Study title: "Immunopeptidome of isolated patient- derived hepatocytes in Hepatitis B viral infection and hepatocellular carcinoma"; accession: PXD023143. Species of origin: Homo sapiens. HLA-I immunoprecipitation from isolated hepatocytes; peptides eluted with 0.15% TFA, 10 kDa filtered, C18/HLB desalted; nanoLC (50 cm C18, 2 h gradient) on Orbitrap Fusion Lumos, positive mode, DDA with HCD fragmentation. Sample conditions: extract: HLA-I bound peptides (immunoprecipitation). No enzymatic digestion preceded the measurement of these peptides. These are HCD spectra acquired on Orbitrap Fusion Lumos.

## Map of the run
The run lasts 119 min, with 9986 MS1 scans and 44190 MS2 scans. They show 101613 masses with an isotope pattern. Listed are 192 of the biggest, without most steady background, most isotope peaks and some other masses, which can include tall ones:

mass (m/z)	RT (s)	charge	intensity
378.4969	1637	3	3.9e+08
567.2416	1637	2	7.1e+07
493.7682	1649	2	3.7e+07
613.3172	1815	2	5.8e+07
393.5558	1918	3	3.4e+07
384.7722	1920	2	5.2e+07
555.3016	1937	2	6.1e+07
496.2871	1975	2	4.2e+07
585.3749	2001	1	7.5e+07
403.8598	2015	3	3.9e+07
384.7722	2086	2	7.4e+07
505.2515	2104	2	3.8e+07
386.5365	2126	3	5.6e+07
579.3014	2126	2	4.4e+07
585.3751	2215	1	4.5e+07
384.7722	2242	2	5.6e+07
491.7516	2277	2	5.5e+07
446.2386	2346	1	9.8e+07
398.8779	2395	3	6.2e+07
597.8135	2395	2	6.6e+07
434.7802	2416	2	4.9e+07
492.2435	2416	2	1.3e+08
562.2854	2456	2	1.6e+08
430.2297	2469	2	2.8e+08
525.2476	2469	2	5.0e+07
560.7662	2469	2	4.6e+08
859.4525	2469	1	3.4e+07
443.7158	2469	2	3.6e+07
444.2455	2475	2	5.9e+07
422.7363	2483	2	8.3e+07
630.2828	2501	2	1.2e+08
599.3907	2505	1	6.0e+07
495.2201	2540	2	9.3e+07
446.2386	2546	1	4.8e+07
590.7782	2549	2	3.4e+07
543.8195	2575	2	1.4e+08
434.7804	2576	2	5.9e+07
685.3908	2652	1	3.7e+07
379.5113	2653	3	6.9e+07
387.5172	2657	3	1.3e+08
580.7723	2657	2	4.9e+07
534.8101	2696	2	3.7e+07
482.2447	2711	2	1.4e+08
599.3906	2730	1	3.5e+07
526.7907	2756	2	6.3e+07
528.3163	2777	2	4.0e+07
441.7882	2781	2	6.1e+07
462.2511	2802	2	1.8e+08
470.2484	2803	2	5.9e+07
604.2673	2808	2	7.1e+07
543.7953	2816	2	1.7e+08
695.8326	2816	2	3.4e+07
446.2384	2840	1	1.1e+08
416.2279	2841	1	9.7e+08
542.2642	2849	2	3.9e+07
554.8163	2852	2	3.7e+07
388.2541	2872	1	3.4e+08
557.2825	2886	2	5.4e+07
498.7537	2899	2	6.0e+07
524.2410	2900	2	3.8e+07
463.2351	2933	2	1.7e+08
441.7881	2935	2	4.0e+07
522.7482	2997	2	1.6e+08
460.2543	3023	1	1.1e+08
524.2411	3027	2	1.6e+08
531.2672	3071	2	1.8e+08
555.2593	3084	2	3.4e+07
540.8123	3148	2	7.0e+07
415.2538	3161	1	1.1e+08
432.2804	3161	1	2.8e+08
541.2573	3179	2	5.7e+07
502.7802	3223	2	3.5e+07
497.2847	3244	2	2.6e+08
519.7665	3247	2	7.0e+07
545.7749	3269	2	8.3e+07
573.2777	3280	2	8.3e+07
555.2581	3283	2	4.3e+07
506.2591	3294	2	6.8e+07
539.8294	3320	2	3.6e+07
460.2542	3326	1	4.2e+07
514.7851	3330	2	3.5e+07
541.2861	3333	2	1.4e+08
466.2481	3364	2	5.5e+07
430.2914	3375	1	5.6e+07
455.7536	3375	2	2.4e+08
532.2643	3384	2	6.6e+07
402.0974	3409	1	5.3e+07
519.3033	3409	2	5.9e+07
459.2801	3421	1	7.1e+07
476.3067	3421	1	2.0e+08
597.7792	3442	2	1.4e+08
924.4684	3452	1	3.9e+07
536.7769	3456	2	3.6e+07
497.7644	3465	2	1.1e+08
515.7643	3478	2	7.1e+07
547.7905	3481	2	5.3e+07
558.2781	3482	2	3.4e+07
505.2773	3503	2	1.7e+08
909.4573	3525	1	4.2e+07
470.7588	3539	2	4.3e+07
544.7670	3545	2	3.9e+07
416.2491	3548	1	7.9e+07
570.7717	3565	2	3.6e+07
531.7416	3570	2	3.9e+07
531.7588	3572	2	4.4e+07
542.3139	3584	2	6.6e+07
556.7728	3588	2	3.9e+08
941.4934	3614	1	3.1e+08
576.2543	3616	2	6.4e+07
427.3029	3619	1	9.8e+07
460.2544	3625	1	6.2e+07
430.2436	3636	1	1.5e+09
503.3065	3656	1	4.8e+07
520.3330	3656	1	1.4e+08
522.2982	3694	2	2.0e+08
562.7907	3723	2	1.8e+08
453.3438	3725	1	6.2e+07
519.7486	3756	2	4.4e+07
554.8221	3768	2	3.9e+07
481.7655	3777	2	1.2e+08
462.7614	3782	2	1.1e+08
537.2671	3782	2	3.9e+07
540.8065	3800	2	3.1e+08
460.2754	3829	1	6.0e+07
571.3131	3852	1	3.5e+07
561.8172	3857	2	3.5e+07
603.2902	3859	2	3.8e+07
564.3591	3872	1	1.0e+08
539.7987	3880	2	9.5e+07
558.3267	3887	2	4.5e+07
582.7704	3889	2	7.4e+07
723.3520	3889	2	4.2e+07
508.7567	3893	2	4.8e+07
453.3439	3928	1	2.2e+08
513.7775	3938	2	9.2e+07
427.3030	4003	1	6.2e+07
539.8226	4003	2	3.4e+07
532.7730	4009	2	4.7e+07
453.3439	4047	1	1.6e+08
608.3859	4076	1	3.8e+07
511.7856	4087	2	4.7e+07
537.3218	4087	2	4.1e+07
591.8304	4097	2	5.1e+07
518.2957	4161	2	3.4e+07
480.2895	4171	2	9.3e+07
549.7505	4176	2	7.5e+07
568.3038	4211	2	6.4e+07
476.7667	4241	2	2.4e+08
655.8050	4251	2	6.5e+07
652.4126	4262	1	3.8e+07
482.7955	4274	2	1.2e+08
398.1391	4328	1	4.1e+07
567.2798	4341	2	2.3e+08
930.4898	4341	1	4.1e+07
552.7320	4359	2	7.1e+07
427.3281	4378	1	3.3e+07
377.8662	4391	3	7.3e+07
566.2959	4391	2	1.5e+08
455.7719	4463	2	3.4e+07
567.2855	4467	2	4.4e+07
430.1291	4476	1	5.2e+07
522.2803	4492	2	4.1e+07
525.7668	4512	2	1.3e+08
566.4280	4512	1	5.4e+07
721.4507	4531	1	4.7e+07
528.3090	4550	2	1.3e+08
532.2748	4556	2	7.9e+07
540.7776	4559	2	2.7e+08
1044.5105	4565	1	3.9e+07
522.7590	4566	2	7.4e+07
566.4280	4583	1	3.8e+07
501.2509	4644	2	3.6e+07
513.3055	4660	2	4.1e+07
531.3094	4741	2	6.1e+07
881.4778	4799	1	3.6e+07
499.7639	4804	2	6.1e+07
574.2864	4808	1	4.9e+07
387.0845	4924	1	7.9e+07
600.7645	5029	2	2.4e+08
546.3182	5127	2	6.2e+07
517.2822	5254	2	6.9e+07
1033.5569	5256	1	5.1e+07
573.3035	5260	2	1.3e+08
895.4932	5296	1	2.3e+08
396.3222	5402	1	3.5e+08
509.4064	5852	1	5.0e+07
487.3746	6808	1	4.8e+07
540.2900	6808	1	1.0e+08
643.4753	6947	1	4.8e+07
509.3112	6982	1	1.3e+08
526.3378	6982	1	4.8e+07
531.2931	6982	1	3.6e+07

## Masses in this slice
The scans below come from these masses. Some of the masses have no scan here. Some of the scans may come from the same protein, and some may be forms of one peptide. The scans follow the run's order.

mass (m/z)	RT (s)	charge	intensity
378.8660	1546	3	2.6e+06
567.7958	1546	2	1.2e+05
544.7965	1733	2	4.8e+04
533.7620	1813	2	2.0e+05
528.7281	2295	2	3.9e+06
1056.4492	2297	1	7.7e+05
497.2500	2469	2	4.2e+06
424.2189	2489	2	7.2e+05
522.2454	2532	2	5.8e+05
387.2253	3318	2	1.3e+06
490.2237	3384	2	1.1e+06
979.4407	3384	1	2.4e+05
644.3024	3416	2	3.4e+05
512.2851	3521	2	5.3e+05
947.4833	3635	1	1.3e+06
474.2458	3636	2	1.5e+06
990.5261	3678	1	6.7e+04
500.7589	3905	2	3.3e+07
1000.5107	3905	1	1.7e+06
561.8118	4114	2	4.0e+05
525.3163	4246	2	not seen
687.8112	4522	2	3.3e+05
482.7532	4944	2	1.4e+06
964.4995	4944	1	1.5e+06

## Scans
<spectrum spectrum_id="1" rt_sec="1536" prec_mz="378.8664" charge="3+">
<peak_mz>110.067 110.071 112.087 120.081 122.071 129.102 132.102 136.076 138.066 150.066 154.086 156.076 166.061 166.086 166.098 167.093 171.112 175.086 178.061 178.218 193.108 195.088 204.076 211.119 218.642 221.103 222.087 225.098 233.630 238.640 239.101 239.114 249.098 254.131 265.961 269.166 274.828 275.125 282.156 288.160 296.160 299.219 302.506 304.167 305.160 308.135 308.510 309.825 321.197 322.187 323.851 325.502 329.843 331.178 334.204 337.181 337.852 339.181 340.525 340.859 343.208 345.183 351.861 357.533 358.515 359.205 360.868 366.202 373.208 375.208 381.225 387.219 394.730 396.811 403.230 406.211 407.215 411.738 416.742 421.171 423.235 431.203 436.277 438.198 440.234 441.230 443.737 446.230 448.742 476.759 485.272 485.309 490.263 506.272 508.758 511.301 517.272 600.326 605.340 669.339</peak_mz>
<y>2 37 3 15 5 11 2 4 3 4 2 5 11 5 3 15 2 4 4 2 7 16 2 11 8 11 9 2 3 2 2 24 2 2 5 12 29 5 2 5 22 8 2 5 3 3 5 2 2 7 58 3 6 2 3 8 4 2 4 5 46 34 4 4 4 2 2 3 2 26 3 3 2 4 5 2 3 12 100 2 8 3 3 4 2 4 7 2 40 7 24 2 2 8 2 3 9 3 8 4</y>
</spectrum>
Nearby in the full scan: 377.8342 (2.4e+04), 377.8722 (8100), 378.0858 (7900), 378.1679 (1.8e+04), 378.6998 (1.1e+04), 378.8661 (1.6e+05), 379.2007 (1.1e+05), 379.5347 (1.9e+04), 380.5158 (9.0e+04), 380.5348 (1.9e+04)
Fragment annotation:
110.07,imm(H)
112.09,imm(R-NH3)
120.08,imm(F)
166.09,y(1)
211.12,a(2)
221.10,b(2)-H2O
233.63,b(4)(2+)
239.11,b(2)
282.16,a(3)
305.16,y(2)-NH3
322.19,y(2)
345.18,y(8)(3+)
357.53,precursor-CH4SO(3+)
406.21,y(3)-NH3
416.74,y(7)-CH4SO(2+)
423.24,y(3)
440.23,y(7)-NH3(2+)
448.74,y(7)(2+)
485.27,y(8)-CH4SO(2+)
506.27,y(4)-CH4SO
508.76,y(8)-NH3(2+)
517.27,y(8)(2+)
605.34,y(5)-CH4SO
669.34,y(5)
First choice: THARVM[Oxidation]TRF
Match confidence: confident
Other candidates: nothing close
Protein: Protein transport protein Sec16A (SEC16A, O15027)

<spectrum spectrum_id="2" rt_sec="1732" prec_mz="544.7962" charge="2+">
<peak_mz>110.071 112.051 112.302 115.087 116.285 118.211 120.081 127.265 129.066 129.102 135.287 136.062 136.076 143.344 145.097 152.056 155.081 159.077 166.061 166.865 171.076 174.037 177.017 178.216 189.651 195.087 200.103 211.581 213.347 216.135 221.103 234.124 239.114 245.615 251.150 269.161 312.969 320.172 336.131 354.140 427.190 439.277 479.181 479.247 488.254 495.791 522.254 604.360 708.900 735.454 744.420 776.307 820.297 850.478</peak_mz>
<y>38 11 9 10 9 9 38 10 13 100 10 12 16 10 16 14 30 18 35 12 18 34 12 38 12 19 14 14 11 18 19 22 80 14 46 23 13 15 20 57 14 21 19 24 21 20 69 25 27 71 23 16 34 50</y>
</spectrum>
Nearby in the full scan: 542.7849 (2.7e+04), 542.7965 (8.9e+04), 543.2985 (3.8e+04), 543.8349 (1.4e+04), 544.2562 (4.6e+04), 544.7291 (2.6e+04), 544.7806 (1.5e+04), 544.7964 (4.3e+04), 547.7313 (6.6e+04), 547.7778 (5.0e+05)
Fragment annotation:
110.07,imm(H)
221.10,b(2)-H2O
239.11,b(2)
251.15,y(2)-H2O
269.16,y(2)
336.13,b(3)-H2O
354.14,b(3)
479.25,b(8)(2+)
604.36,int PKLQH
735.45,y(6)
850.48,y(7)
First choice: THDPKLQHL
Match confidence: probable
Other candidates: nothing close
Protein: Transforming acidic coiled-coil-containing protein 2 (TACC2, O95359)

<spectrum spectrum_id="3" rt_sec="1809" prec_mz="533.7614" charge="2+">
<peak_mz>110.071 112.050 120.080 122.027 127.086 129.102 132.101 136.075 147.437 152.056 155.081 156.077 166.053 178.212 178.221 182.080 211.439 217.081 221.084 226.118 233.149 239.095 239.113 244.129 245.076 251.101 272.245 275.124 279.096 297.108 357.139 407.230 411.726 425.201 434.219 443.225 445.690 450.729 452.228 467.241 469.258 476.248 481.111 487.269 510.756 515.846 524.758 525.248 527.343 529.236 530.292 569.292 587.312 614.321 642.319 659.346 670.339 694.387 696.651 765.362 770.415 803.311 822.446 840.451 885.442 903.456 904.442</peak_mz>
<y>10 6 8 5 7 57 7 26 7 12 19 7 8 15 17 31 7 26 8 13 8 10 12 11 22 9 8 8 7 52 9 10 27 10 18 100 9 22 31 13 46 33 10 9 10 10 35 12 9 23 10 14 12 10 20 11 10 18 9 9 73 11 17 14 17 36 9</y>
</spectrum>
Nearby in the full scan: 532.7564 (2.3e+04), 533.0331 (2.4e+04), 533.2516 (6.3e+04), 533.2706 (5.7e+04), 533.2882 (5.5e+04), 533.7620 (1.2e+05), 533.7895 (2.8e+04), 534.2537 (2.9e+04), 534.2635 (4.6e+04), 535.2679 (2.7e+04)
Fragment annotation:
136.08,imm(Y)
182.08,y(1)
217.08,a(2)
244.13,int KD
245.08,b(2)
279.10,y(2)-H2O
297.11,y(2)
411.73,y(6)(2+)
425.20,y(3)
434.22,b(7)-H2O(2+)
443.23,b(7)(2+)
467.24,y(7)-H2O(2+)
476.25,y(7)(2+)
524.76,precursor-H2O(2+)
525.25,precursor-NH3(2+)
529.24,b(4)
614.32,a(5)
642.32,b(5)
694.39,y(5)
770.42,b(6)
822.45,y(6)
885.44,b(7)
First choice: DEQRLKDY
Match confidence: confident
Other candidates: nothing close
Protein: Colorectal mutant cancer protein (MCC, P23508)

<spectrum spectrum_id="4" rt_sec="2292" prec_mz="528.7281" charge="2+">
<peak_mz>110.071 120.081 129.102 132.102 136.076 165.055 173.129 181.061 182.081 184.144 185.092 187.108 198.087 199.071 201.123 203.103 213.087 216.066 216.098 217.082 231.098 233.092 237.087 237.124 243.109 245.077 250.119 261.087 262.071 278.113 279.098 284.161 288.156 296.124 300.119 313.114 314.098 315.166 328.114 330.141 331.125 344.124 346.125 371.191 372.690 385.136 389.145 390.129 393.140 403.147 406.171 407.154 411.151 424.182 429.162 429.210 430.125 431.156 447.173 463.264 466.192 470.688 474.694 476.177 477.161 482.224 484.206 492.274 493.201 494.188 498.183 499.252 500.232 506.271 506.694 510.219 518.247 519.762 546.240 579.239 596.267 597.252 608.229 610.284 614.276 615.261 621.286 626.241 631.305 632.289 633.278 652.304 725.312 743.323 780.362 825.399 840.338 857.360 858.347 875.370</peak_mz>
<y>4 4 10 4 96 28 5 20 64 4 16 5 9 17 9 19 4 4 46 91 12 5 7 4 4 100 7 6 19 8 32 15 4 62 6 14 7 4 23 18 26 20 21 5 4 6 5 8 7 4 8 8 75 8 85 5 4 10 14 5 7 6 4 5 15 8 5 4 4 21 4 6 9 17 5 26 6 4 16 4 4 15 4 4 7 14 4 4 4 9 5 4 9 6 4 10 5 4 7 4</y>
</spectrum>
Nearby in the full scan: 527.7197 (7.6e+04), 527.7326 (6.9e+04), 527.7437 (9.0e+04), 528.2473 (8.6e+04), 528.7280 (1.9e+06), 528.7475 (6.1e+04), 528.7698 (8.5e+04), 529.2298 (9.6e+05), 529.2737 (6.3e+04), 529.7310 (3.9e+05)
Fragment annotation:
136.08,imm(Y)
173.13,int TV-CO
182.08,y(1)
185.09,int TT-H2O
187.11,int VS
198.09,int SQ-H2O
201.12,int TV
203.10,int TT
213.09,int ET-H2O
216.10,int SQ
217.08,a(2)
231.10,int ET
243.11,int QN
245.08,b(2)
278.11,y(2)-H2O
279.10,y(2)-NH3
288.16,int TVS
296.12,y(2)
315.17,int VSQ
328.11,b(3)-H2O
330.14,int SQN
346.13,b(3)
406.17,y(3)-H2O
407.15,y(3)-NH3
424.18,y(3)
429.16,b(4)-H2O
429.21,int VSQN
447.17,b(4)
493.20,y(4)-H2O
494.19,y(4)-NH3
518.25,a(5)
546.24,b(5)
610.28,y(5)
615.26,b(6)-H2O
633.28,b(6)
743.32,b(7)-H2O
857.36,b(8)-H2O
858.35,b(8)-NH3
875.37,b(8)
First choice: DETTVSQNY
Match confidence: confident
Other candidates: nothing close
Protein: Protein transport protein Sec16A (SEC16A, O15027)

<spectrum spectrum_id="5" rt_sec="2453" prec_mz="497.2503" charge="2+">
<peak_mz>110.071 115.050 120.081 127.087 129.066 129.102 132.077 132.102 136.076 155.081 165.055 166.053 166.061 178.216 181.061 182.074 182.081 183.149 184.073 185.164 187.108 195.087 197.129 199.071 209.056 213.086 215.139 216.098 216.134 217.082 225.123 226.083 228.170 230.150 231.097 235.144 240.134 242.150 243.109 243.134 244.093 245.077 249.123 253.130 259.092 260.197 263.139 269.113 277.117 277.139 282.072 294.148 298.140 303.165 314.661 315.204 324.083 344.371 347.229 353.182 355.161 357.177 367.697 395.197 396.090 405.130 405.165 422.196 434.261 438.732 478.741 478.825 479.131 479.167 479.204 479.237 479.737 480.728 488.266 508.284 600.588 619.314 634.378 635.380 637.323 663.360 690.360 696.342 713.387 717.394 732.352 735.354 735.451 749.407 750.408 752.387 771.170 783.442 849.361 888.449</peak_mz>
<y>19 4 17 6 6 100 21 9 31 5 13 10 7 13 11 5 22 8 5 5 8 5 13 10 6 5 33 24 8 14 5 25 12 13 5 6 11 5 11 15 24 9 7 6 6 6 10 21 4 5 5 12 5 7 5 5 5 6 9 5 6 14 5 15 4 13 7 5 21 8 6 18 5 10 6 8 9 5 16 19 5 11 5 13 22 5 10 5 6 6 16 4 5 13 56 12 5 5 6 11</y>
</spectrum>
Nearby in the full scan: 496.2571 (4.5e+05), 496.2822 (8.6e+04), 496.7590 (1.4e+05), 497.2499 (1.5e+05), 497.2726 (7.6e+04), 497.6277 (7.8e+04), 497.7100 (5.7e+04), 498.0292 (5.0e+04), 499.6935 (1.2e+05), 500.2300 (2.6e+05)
Fragment annotation:
166.05,y(1)
216.10,a(2)
226.08,b(2)-H2O
230.15,y(2)-CH4SO
244.09,b(2)
294.15,y(2)
357.18,b(3)
395.20,y(3)
508.28,y(4)
619.31,y(5)-H2O
637.32,y(5)
750.41,y(6)
First choice: NELELTKM[Oxidation]
Match confidence: confident
Other candidates: nothing close
Protein: Centromere protein F (CENPF, P49454)
Further peaks fit a co-eluting peptide: NQDSISSKL (2+), giving y(1) 132.10, b(2) 243.11, y(2) 260.20, y(3) 347.23, y(4) 434.26, y(6) 634.38, y(7) 749.41

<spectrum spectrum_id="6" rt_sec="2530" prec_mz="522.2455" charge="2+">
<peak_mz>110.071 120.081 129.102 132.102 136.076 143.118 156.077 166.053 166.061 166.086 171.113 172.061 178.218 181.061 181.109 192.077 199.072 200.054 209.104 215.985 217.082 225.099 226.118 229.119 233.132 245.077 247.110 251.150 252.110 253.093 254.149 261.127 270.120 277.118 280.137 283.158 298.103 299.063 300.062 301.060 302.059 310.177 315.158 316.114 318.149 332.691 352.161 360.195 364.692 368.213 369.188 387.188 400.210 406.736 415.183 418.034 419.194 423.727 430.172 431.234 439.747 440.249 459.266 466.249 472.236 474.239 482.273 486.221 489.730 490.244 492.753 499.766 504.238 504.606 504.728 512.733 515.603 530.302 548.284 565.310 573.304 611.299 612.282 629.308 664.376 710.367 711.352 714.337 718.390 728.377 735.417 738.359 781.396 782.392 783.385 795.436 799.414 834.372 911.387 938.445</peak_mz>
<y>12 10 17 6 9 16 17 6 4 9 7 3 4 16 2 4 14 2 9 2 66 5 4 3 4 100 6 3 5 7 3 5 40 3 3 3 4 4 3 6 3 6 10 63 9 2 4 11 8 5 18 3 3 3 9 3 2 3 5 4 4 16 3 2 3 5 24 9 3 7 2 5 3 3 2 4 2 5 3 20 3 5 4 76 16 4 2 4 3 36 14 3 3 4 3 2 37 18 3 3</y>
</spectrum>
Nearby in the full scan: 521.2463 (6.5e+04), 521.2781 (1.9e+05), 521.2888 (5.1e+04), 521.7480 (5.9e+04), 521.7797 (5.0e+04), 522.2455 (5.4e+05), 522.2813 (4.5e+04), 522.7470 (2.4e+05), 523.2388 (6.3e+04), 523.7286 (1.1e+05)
Fragment annotation:
110.07,imm(H)
143.12,int AV-CO
156.08,y(1)
171.11,int AV
217.08,a(2)
233.13,int M[Oxidation]L-CO
245.08,b(2)
247.11,int VM[Oxidation]
252.11,y(2)-H2O
253.09,y(2)-NH3
261.13,int M[Oxidation]L
270.12,y(2)
283.16,y(5)-CH4SO(2+)
298.10,b(3)-H2O
315.16,y(5)(2+)
316.11,b(3)
318.15,int AVM[Oxidation]
332.69,y(6)-CH4SO(2+)
352.16,y(3)-NH3
360.20,int VM[Oxidation]L
364.69,y(6)(2+)
368.21,y(7)-CH4SO(2+)
369.19,y(3)
387.19,a(4)
400.21,y(7)(2+)
415.18,b(4)
431.23,int AVM[Oxidation]L
459.27,int VM[Oxidation]LV
474.24,int M[Oxidation]LVN
482.27,y(4)
490.24,precursor-CH4SO(2+)
565.31,y(5)-CH4SO
612.28,y(5)-NH3
629.31,y(5)
664.38,y(6)-CH4SO
710.37,b(7)-CH4SO
711.35,y(6)-NH3
728.38,y(6)
735.42,y(7)-CH4SO
782.39,y(7)-NH3
799.41,y(7)
First choice: DEAVM[Oxidation]LVNH
Match confidence: confident
Other candidates: nothing close
Protein: Acyl-CoA:lysophosphatidylglycerol acyltransferase 1 (LPGAT1, Q92604)

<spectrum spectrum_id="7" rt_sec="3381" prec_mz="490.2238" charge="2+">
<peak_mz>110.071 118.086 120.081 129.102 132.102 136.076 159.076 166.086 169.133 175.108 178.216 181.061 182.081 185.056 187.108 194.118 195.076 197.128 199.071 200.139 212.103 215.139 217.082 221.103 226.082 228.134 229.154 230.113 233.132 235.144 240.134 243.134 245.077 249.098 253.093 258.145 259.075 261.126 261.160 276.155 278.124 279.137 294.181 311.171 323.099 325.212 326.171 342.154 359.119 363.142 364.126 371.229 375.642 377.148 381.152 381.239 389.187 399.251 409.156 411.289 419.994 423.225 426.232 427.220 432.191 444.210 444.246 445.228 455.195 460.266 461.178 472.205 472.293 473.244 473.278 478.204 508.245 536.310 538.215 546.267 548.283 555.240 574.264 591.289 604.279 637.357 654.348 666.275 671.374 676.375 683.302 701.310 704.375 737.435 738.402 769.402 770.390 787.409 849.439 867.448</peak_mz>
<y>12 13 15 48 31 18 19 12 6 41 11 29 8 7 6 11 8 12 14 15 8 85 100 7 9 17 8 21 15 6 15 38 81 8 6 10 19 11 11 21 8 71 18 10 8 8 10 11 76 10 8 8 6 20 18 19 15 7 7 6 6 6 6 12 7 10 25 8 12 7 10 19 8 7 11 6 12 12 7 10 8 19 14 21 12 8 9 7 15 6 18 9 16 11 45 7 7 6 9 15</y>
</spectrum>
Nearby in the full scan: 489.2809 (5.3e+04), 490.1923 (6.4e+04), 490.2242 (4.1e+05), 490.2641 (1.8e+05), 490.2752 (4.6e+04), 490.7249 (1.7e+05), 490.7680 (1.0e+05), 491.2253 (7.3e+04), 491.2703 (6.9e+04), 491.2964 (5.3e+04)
Fragment annotation:
132.10,y(1)
215.14,y(2)-CH4SO
217.08,a(2)
245.08,b(2)
261.13,y(2)-H2O
279.14,y(2)
359.12,b(3)
377.15,int TQM[Oxidation]
389.19,y(3)-H2O
444.21,a(4)
444.25,y(4)-CH4SO
472.21,b(4)
508.25,y(4)
555.24,b(5)-H2O
671.37,y(6)-CH4SO
683.30,b(6)-H2O
701.31,b(6)
First choice: DENITQM[Oxidation]L
Match confidence: probable
Other candidates: nothing close
Protein: Colorectal mutant cancer protein (MCC, P23508)

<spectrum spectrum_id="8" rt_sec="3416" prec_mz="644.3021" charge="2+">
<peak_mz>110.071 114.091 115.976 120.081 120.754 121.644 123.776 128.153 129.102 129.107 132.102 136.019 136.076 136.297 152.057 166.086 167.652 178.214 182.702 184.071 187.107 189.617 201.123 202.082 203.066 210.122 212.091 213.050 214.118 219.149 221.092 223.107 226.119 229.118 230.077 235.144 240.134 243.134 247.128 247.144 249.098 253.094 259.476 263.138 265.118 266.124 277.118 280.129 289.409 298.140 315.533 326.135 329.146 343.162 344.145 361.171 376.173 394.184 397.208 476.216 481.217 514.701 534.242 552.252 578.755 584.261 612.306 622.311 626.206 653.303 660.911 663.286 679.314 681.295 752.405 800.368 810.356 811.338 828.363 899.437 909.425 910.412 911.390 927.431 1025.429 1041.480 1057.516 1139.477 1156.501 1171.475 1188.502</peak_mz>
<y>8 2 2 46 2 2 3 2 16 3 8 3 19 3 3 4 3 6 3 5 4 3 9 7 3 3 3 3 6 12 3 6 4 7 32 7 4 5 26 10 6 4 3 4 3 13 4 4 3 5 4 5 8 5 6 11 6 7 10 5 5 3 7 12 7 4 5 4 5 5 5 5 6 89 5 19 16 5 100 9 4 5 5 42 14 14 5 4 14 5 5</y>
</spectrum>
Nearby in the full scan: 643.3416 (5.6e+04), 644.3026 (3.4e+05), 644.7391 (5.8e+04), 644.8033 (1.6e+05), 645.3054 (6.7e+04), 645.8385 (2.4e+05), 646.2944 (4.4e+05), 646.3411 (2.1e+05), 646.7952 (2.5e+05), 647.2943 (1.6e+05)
Fragment annotation:
110.07,imm(H)
114.09,y(1)-H2O
120.08,imm(F)
132.10,y(1)
202.08,int ND-CO
214.12,int VN
219.15,int FV-CO
229.12,y(2)-H2O
230.08,int ND
247.13,y(2)
247.14,int FV
249.10,b(2)-NH3
266.12,b(2)
277.12,int EF
329.15,int VND
343.16,y(3)-H2O
344.15,y(3)-NH3
361.17,y(3)
376.17,b(3)-H2O
394.18,b(3)
476.22,int FVND
481.22,b(4)
534.24,b(5)-H2O
552.25,b(5)
578.76,b(10)(2+)
653.30,a(6)
663.29,b(6)-H2O
681.30,b(6)
800.37,a(7)
810.36,b(7)-H2O
811.34,b(7)-NH3
828.36,b(7)
899.44,a(8)
909.43,b(8)-H2O
910.41,b(8)-NH3
927.43,b(8)
1041.48,b(9)
1139.48,b(10)-NH3
1156.50,b(10)
First choice: HQQSAEFVNDL
Match confidence: confident
Other candidates: nothing close
Protein: Colorectal mutant cancer protein (MCC, P23508)

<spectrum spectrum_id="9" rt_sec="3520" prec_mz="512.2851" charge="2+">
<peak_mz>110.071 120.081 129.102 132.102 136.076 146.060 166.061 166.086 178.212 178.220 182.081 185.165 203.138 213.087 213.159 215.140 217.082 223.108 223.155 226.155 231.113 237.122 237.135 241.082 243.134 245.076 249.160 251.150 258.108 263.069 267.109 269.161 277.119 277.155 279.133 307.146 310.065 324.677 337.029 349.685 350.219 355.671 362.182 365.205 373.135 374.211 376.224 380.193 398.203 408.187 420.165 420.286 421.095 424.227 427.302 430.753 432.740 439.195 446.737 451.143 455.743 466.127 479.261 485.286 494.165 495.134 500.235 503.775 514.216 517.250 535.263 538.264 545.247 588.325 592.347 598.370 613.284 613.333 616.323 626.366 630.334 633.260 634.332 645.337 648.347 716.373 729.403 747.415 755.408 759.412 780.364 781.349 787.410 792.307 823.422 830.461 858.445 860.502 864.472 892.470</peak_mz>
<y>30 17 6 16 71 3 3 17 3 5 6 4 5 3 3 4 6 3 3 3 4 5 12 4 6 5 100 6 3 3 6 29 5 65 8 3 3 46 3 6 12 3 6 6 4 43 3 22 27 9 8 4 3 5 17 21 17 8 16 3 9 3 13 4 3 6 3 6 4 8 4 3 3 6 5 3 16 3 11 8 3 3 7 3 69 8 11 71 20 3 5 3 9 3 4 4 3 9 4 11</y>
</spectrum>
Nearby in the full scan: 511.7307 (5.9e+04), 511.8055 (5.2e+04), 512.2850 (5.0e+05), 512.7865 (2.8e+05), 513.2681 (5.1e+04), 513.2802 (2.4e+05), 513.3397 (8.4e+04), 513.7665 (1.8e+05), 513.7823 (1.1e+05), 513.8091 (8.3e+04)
Fragment annotation:
110.07,imm(H)
132.10,y(1)
136.08,imm(Y)
185.17,int LV-CO
213.16,int LV
215.14,int IE-CO
237.14,int VH
243.13,int IE
249.16,a(2)
251.15,y(2)-H2O
267.11,int EH
269.16,y(2)
277.16,b(2)
324.68,y(5)(2+)
350.22,int LVH
365.21,y(6)-H2O(2+)
374.21,y(6)(2+)
376.22,b(3)
380.19,y(3)-H2O
398.20,y(3)
430.75,y(7)(2+)
446.74,b(7)(2+)
479.26,int VHIE
503.78,precursor-NH3(2+)
517.25,int HIEH
598.37,a(5)
626.37,b(5)
630.33,y(5)-H2O
648.35,y(5)
729.40,y(6)-H2O
747.42,y(6)
755.41,b(6)
860.50,y(7)
864.47,a(7)
892.47,b(7)
First choice: YLVHIEHL
Match confidence: probable
Other candidates: nothing close
Protein: Colorectal mutant cancer protein (MCC, P23508)

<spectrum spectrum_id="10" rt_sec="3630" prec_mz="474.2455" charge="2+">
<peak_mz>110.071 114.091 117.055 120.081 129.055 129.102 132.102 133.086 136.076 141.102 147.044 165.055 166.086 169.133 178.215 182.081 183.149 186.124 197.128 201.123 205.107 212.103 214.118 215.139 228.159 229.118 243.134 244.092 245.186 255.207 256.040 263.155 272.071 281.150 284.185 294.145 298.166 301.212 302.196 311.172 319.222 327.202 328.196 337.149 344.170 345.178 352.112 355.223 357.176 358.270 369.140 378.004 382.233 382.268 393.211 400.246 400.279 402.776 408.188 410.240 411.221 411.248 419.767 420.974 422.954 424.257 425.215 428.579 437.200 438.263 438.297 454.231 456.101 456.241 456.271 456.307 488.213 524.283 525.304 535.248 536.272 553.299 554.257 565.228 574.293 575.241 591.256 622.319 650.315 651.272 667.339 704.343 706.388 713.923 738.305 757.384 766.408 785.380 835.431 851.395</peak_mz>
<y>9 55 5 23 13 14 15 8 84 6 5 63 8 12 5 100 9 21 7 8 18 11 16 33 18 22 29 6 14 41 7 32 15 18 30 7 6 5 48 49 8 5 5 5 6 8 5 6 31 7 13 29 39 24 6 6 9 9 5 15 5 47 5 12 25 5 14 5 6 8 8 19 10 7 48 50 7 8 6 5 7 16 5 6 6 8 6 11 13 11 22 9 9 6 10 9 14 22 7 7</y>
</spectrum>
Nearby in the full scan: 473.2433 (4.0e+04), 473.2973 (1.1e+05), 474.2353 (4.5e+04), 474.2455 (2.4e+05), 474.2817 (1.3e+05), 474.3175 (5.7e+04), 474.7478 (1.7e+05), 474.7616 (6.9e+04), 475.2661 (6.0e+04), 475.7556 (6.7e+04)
Fragment annotation:
136.08,imm(Y)
182.08,y(1)
215.14,a(2)
243.13,b(2)
281.15,y(2)
311.17,int NPV
357.18,b(3)
410.24,int PVNV
425.22,int NPVN
437.20,b(4)-NH3
454.23,b(4)
525.30,a(5)
536.27,b(5)-NH3
553.30,b(5)
574.29,y(5)-NH3
650.32,b(6)-NH3
667.34,b(6)
766.41,b(7)
First choice: LENPVNVY
Match confidence: confident
Other candidates: nothing close
Protein: Protein transport protein Sec16A (SEC16A, O15027)

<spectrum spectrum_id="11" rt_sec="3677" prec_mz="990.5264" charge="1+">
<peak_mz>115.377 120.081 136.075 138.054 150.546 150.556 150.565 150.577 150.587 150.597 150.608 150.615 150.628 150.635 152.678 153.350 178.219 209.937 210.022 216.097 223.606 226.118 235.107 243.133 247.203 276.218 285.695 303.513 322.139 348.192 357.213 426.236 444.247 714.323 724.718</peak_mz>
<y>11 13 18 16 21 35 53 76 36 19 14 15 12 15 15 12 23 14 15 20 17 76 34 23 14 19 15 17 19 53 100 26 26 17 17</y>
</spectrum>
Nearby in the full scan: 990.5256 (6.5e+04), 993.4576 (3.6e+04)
Fragment annotation:
136.08,imm(Y)
235.11,b(2)
348.19,b(3)
357.21,y(3)
426.24,y(4)-H2O
444.25,y(4)
First choice: AYLAQSPQL
Match confidence: probable
Other candidates: nothing close
Protein: Aspartate--tRNA ligase, cytoplasmic (DARS1, P14868)

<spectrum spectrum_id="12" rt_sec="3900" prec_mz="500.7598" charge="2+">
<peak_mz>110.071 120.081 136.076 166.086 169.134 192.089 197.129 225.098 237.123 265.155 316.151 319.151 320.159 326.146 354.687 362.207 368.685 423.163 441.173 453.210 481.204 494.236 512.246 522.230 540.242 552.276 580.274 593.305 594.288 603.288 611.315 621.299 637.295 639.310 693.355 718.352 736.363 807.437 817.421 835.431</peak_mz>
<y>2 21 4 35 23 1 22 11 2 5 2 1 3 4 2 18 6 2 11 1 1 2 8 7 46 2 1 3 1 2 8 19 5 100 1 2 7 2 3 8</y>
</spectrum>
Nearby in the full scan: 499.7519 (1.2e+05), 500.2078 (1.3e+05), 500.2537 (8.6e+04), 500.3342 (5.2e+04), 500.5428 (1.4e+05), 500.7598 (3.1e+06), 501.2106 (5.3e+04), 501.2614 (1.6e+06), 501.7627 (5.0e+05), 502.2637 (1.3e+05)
Fragment annotation:
110.07,imm(H)
120.08,imm(F)
166.09,y(1)
169.13,int VP-CO
197.13,int VP
225.10,b(2)
265.16,y(2)
316.15,int TDV
320.16,b(6)(2+)
326.15,b(3)
362.21,y(3)
368.69,b(7)(2+)
423.16,b(4)-H2O
441.17,b(4)
453.21,int HTDV
512.25,a(5)
522.23,b(5)-H2O
540.24,b(5)
611.32,a(6)
621.30,b(6)-H2O
639.31,b(6)
718.35,b(7)-H2O
736.36,b(7)
807.44,a(8)
817.42,b(8)-H2O
835.43,b(8)
First choice: SHTDVVPVF
Match confidence: confident
Other candidates: nothing close
Protein: Aminoacylase-1 (ACY1, Q03154)

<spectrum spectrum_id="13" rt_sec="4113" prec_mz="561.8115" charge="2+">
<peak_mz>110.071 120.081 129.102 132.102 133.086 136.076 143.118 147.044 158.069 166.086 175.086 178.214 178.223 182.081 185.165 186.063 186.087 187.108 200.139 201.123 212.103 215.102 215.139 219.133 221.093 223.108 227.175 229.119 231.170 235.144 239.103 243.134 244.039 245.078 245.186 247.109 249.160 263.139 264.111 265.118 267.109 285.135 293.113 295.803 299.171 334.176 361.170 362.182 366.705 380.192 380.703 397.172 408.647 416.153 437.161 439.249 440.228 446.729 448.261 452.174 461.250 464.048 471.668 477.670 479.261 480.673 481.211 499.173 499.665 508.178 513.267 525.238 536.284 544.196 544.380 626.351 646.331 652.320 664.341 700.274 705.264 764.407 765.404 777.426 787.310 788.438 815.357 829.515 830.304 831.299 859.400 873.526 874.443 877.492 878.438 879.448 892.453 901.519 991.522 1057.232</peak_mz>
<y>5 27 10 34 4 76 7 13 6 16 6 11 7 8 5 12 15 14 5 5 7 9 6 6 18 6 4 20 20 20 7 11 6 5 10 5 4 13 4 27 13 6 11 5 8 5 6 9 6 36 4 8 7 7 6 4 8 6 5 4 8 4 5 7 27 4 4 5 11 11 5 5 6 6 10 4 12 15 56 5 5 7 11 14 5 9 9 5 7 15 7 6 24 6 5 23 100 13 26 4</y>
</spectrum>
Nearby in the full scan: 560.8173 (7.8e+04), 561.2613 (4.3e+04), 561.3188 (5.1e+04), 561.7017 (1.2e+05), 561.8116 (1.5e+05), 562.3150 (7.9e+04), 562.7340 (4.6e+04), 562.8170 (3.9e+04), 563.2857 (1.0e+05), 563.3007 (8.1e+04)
Fragment annotation:
110.07,imm(H)
132.10,y(1)
231.17,y(2)
267.11,b(2)
299.17,int GQL
362.18,b(3)-H2O
380.19,b(3)
380.70,b(7)-NH3(2+)
446.73,b(8)(2+)
461.25,b(4)-H2O
479.26,b(4)
536.28,b(5)
626.35,y(6)-H2O
646.33,b(6)-H2O
664.34,b(6)
777.43,b(7)
874.44,b(8)-H2O
892.45,b(8)
991.52,b(9)
First choice: EHIVGQLDVL
Match confidence: confident
Other candidates: nothing close
Protein: POC1 centriolar protein homolog A (POC1A, Q8NBT0)

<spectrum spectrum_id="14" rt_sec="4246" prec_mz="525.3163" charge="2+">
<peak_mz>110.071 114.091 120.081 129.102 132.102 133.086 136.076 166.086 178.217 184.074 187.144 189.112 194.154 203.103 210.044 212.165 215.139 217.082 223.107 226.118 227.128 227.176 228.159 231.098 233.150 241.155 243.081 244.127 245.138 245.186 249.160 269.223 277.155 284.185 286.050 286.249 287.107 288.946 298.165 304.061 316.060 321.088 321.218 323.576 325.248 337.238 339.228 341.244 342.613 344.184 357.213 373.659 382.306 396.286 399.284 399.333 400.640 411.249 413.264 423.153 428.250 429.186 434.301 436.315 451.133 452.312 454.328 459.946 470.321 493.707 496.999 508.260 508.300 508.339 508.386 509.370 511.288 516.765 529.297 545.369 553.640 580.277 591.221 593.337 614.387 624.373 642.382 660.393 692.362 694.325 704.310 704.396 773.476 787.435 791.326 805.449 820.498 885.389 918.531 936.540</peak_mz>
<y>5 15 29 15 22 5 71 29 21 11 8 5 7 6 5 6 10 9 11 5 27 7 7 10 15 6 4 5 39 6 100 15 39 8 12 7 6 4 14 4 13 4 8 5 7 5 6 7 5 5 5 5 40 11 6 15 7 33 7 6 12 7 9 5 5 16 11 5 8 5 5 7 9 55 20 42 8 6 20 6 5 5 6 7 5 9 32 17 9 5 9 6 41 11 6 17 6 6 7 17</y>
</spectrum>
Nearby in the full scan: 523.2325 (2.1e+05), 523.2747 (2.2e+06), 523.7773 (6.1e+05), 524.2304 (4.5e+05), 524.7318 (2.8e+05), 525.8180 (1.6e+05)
Fragment annotation:
114.09,y(1)-H2O
132.10,y(1)
136.08,imm(Y)
227.18,y(2)-H2O
245.19,y(2)
249.16,a(2)
277.16,b(2)
357.21,int LDK
428.25,int LDKA
545.37,y(5)
642.38,y(6)-H2O
660.39,y(6)
704.40,b(6)
773.48,y(7)
787.44,b(7)-H2O
805.45,b(7)
918.53,b(8)
936.54,y(8)
First choice: LYLDKATLI
Match confidence: confident
Other candidates: nothing close
Protein: NTF2-related export protein 2 (NXT2, Q9NPJ8)

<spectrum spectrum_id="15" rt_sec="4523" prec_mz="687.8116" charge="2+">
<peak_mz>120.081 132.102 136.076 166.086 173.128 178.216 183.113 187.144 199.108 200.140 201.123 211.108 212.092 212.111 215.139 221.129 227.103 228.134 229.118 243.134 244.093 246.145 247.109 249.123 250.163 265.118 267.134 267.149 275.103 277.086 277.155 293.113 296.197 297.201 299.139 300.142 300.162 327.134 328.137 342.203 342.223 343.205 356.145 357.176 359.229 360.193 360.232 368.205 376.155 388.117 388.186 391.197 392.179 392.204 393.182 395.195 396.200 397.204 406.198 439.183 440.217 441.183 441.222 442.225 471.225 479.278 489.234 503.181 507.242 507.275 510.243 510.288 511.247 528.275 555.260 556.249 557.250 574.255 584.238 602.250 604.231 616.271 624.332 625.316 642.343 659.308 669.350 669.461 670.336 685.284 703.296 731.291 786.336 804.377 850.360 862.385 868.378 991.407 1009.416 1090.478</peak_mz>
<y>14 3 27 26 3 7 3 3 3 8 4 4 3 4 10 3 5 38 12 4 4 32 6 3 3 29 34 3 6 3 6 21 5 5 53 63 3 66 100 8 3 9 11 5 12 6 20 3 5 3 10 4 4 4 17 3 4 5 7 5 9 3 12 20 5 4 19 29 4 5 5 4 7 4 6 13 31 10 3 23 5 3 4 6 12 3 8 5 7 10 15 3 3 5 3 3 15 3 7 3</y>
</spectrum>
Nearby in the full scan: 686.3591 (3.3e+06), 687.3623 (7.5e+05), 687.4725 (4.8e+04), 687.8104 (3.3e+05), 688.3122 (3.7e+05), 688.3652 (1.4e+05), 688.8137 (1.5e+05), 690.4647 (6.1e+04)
Fragment annotation:
120.08,imm(F)
136.08,imm(Y)
166.09,y(1)
249.12,y(2)-H2O
265.12,a(2)
267.13,y(2)
275.10,b(2)-H2O
293.11,b(2)
356.15,int PEE
376.16,int EM[Oxidation]V
388.19,b(3)-H2O
406.20,b(3)
489.23,b(4)-H2O
503.18,int PEEM[Oxidation]
507.24,b(4)
602.25,int PEEM[Oxidation]V
703.30,int PEEM[Oxidation]VT
804.38,y(7)-CH4SO
850.36,y(7)-H2O
862.39,b(7)
868.38,y(7)
991.41,b(8)-H2O
1009.42,b(8)
1090.48,b(9)-H2O
First choice: EYLTPEEM[Oxidation]VTF
Match confidence: confident
Other candidates: nothing close
Protein: U4/U6.U5 tri-snRNP-associated protein 1 (SART1, O43290)

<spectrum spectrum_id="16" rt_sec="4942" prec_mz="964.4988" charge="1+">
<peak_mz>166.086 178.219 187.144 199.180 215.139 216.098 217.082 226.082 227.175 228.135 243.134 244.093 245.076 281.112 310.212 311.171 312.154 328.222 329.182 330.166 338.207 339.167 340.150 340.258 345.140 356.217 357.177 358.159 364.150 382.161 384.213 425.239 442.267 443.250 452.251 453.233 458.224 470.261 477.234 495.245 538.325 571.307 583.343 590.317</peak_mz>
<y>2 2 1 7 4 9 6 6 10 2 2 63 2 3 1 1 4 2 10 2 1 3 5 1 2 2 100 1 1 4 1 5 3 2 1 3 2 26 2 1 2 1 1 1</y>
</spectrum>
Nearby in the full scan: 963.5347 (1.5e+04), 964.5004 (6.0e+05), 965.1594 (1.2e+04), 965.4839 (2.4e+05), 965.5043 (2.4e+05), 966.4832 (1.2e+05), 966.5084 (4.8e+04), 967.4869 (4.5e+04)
Fragment annotation:
166.09,y(1)
187.14,int IT-CO
199.18,int II-CO
215.14,int IT
216.10,a(2)
217.08,int TD
227.18,int II
243.13,int EI
244.09,b(2)
281.11,y(2)
310.21,int IIT-H2O
312.15,int ITD-H2O
328.22,int IIT
329.18,a(3)
330.17,int ITD
338.21,int EII-H2O
340.26,int III
356.22,int EII
357.18,b(3)
364.15,y(3)-H2O
382.16,y(3)
442.27,a(4)
443.25,int IITD
452.25,b(4)-H2O
453.23,b(4)-NH3
470.26,b(4)
477.23,y(4)-H2O
495.25,y(4)
583.34,b(5)
590.32,y(5)-H2O
First choice: NEIIITDF
Match confidence: confident
Other candidates: nothing close
Protein: Tripartite motif-containing protein 2 (TRIM2, Q9C040)

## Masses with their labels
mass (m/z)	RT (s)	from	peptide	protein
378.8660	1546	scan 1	THARVM[Oxidation]TRF	SEC16A
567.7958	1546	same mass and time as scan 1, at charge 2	THARVM[Oxidation]TRF	SEC16A
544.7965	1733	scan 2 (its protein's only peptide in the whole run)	THDPKLQHL	TACC2 (rests on one peptide)
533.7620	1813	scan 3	DEQRLKDY	MCC
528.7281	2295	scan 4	DETTVSQNY	SEC16A
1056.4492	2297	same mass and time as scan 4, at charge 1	DETTVSQNY	SEC16A
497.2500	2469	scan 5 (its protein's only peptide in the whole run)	NELELTKM[Oxidation]	CENPF (rests on one peptide)
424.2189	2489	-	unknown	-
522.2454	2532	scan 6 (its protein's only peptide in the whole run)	DEAVM[Oxidation]LVNH	LPGAT1 (rests on one peptide)
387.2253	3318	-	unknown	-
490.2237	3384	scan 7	DENITQM[Oxidation]L	MCC
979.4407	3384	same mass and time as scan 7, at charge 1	DENITQM[Oxidation]L	MCC
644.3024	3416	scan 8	HQQSAEFVNDL	MCC
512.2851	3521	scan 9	YLVHIEHL	MCC
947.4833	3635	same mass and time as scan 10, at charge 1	LENPVNVY	SEC16A
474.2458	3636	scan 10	LENPVNVY	SEC16A
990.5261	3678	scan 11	AYLAQSPQL	DARS1
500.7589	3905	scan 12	SHTDVVPVF	ACY1
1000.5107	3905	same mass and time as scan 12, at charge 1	SHTDVVPVF	ACY1
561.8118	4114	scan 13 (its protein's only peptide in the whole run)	EHIVGQLDVL	POC1A (rests on one peptide)
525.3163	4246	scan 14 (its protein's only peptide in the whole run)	LYLDKATLI	NXT2 (rests on one peptide)
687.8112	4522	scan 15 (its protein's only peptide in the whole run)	EYLTPEEM[Oxidation]VTF	SART1 (rests on one peptide)
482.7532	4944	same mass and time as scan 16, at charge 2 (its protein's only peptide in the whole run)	NEIIITDF	TRIM2 (rests on one peptide)
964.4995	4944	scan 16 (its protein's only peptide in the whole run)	NEIIITDF	TRIM2 (rests on one peptide)

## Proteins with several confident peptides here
- Scans 1, 4 and 10: 3 peptides of Protein transport protein Sec16A (SEC16A, O15027). These scans cover residues 576-584, 1002-1009 and 1657-1665 of its 2357 residues.
- Scans 3, 7, 8 and 9: 4 peptides of Colorectal mutant cancer protein (MCC, P23508). These scans cover residues 492-499, 565-572, 660-667 and 755-765 of its 829 residues.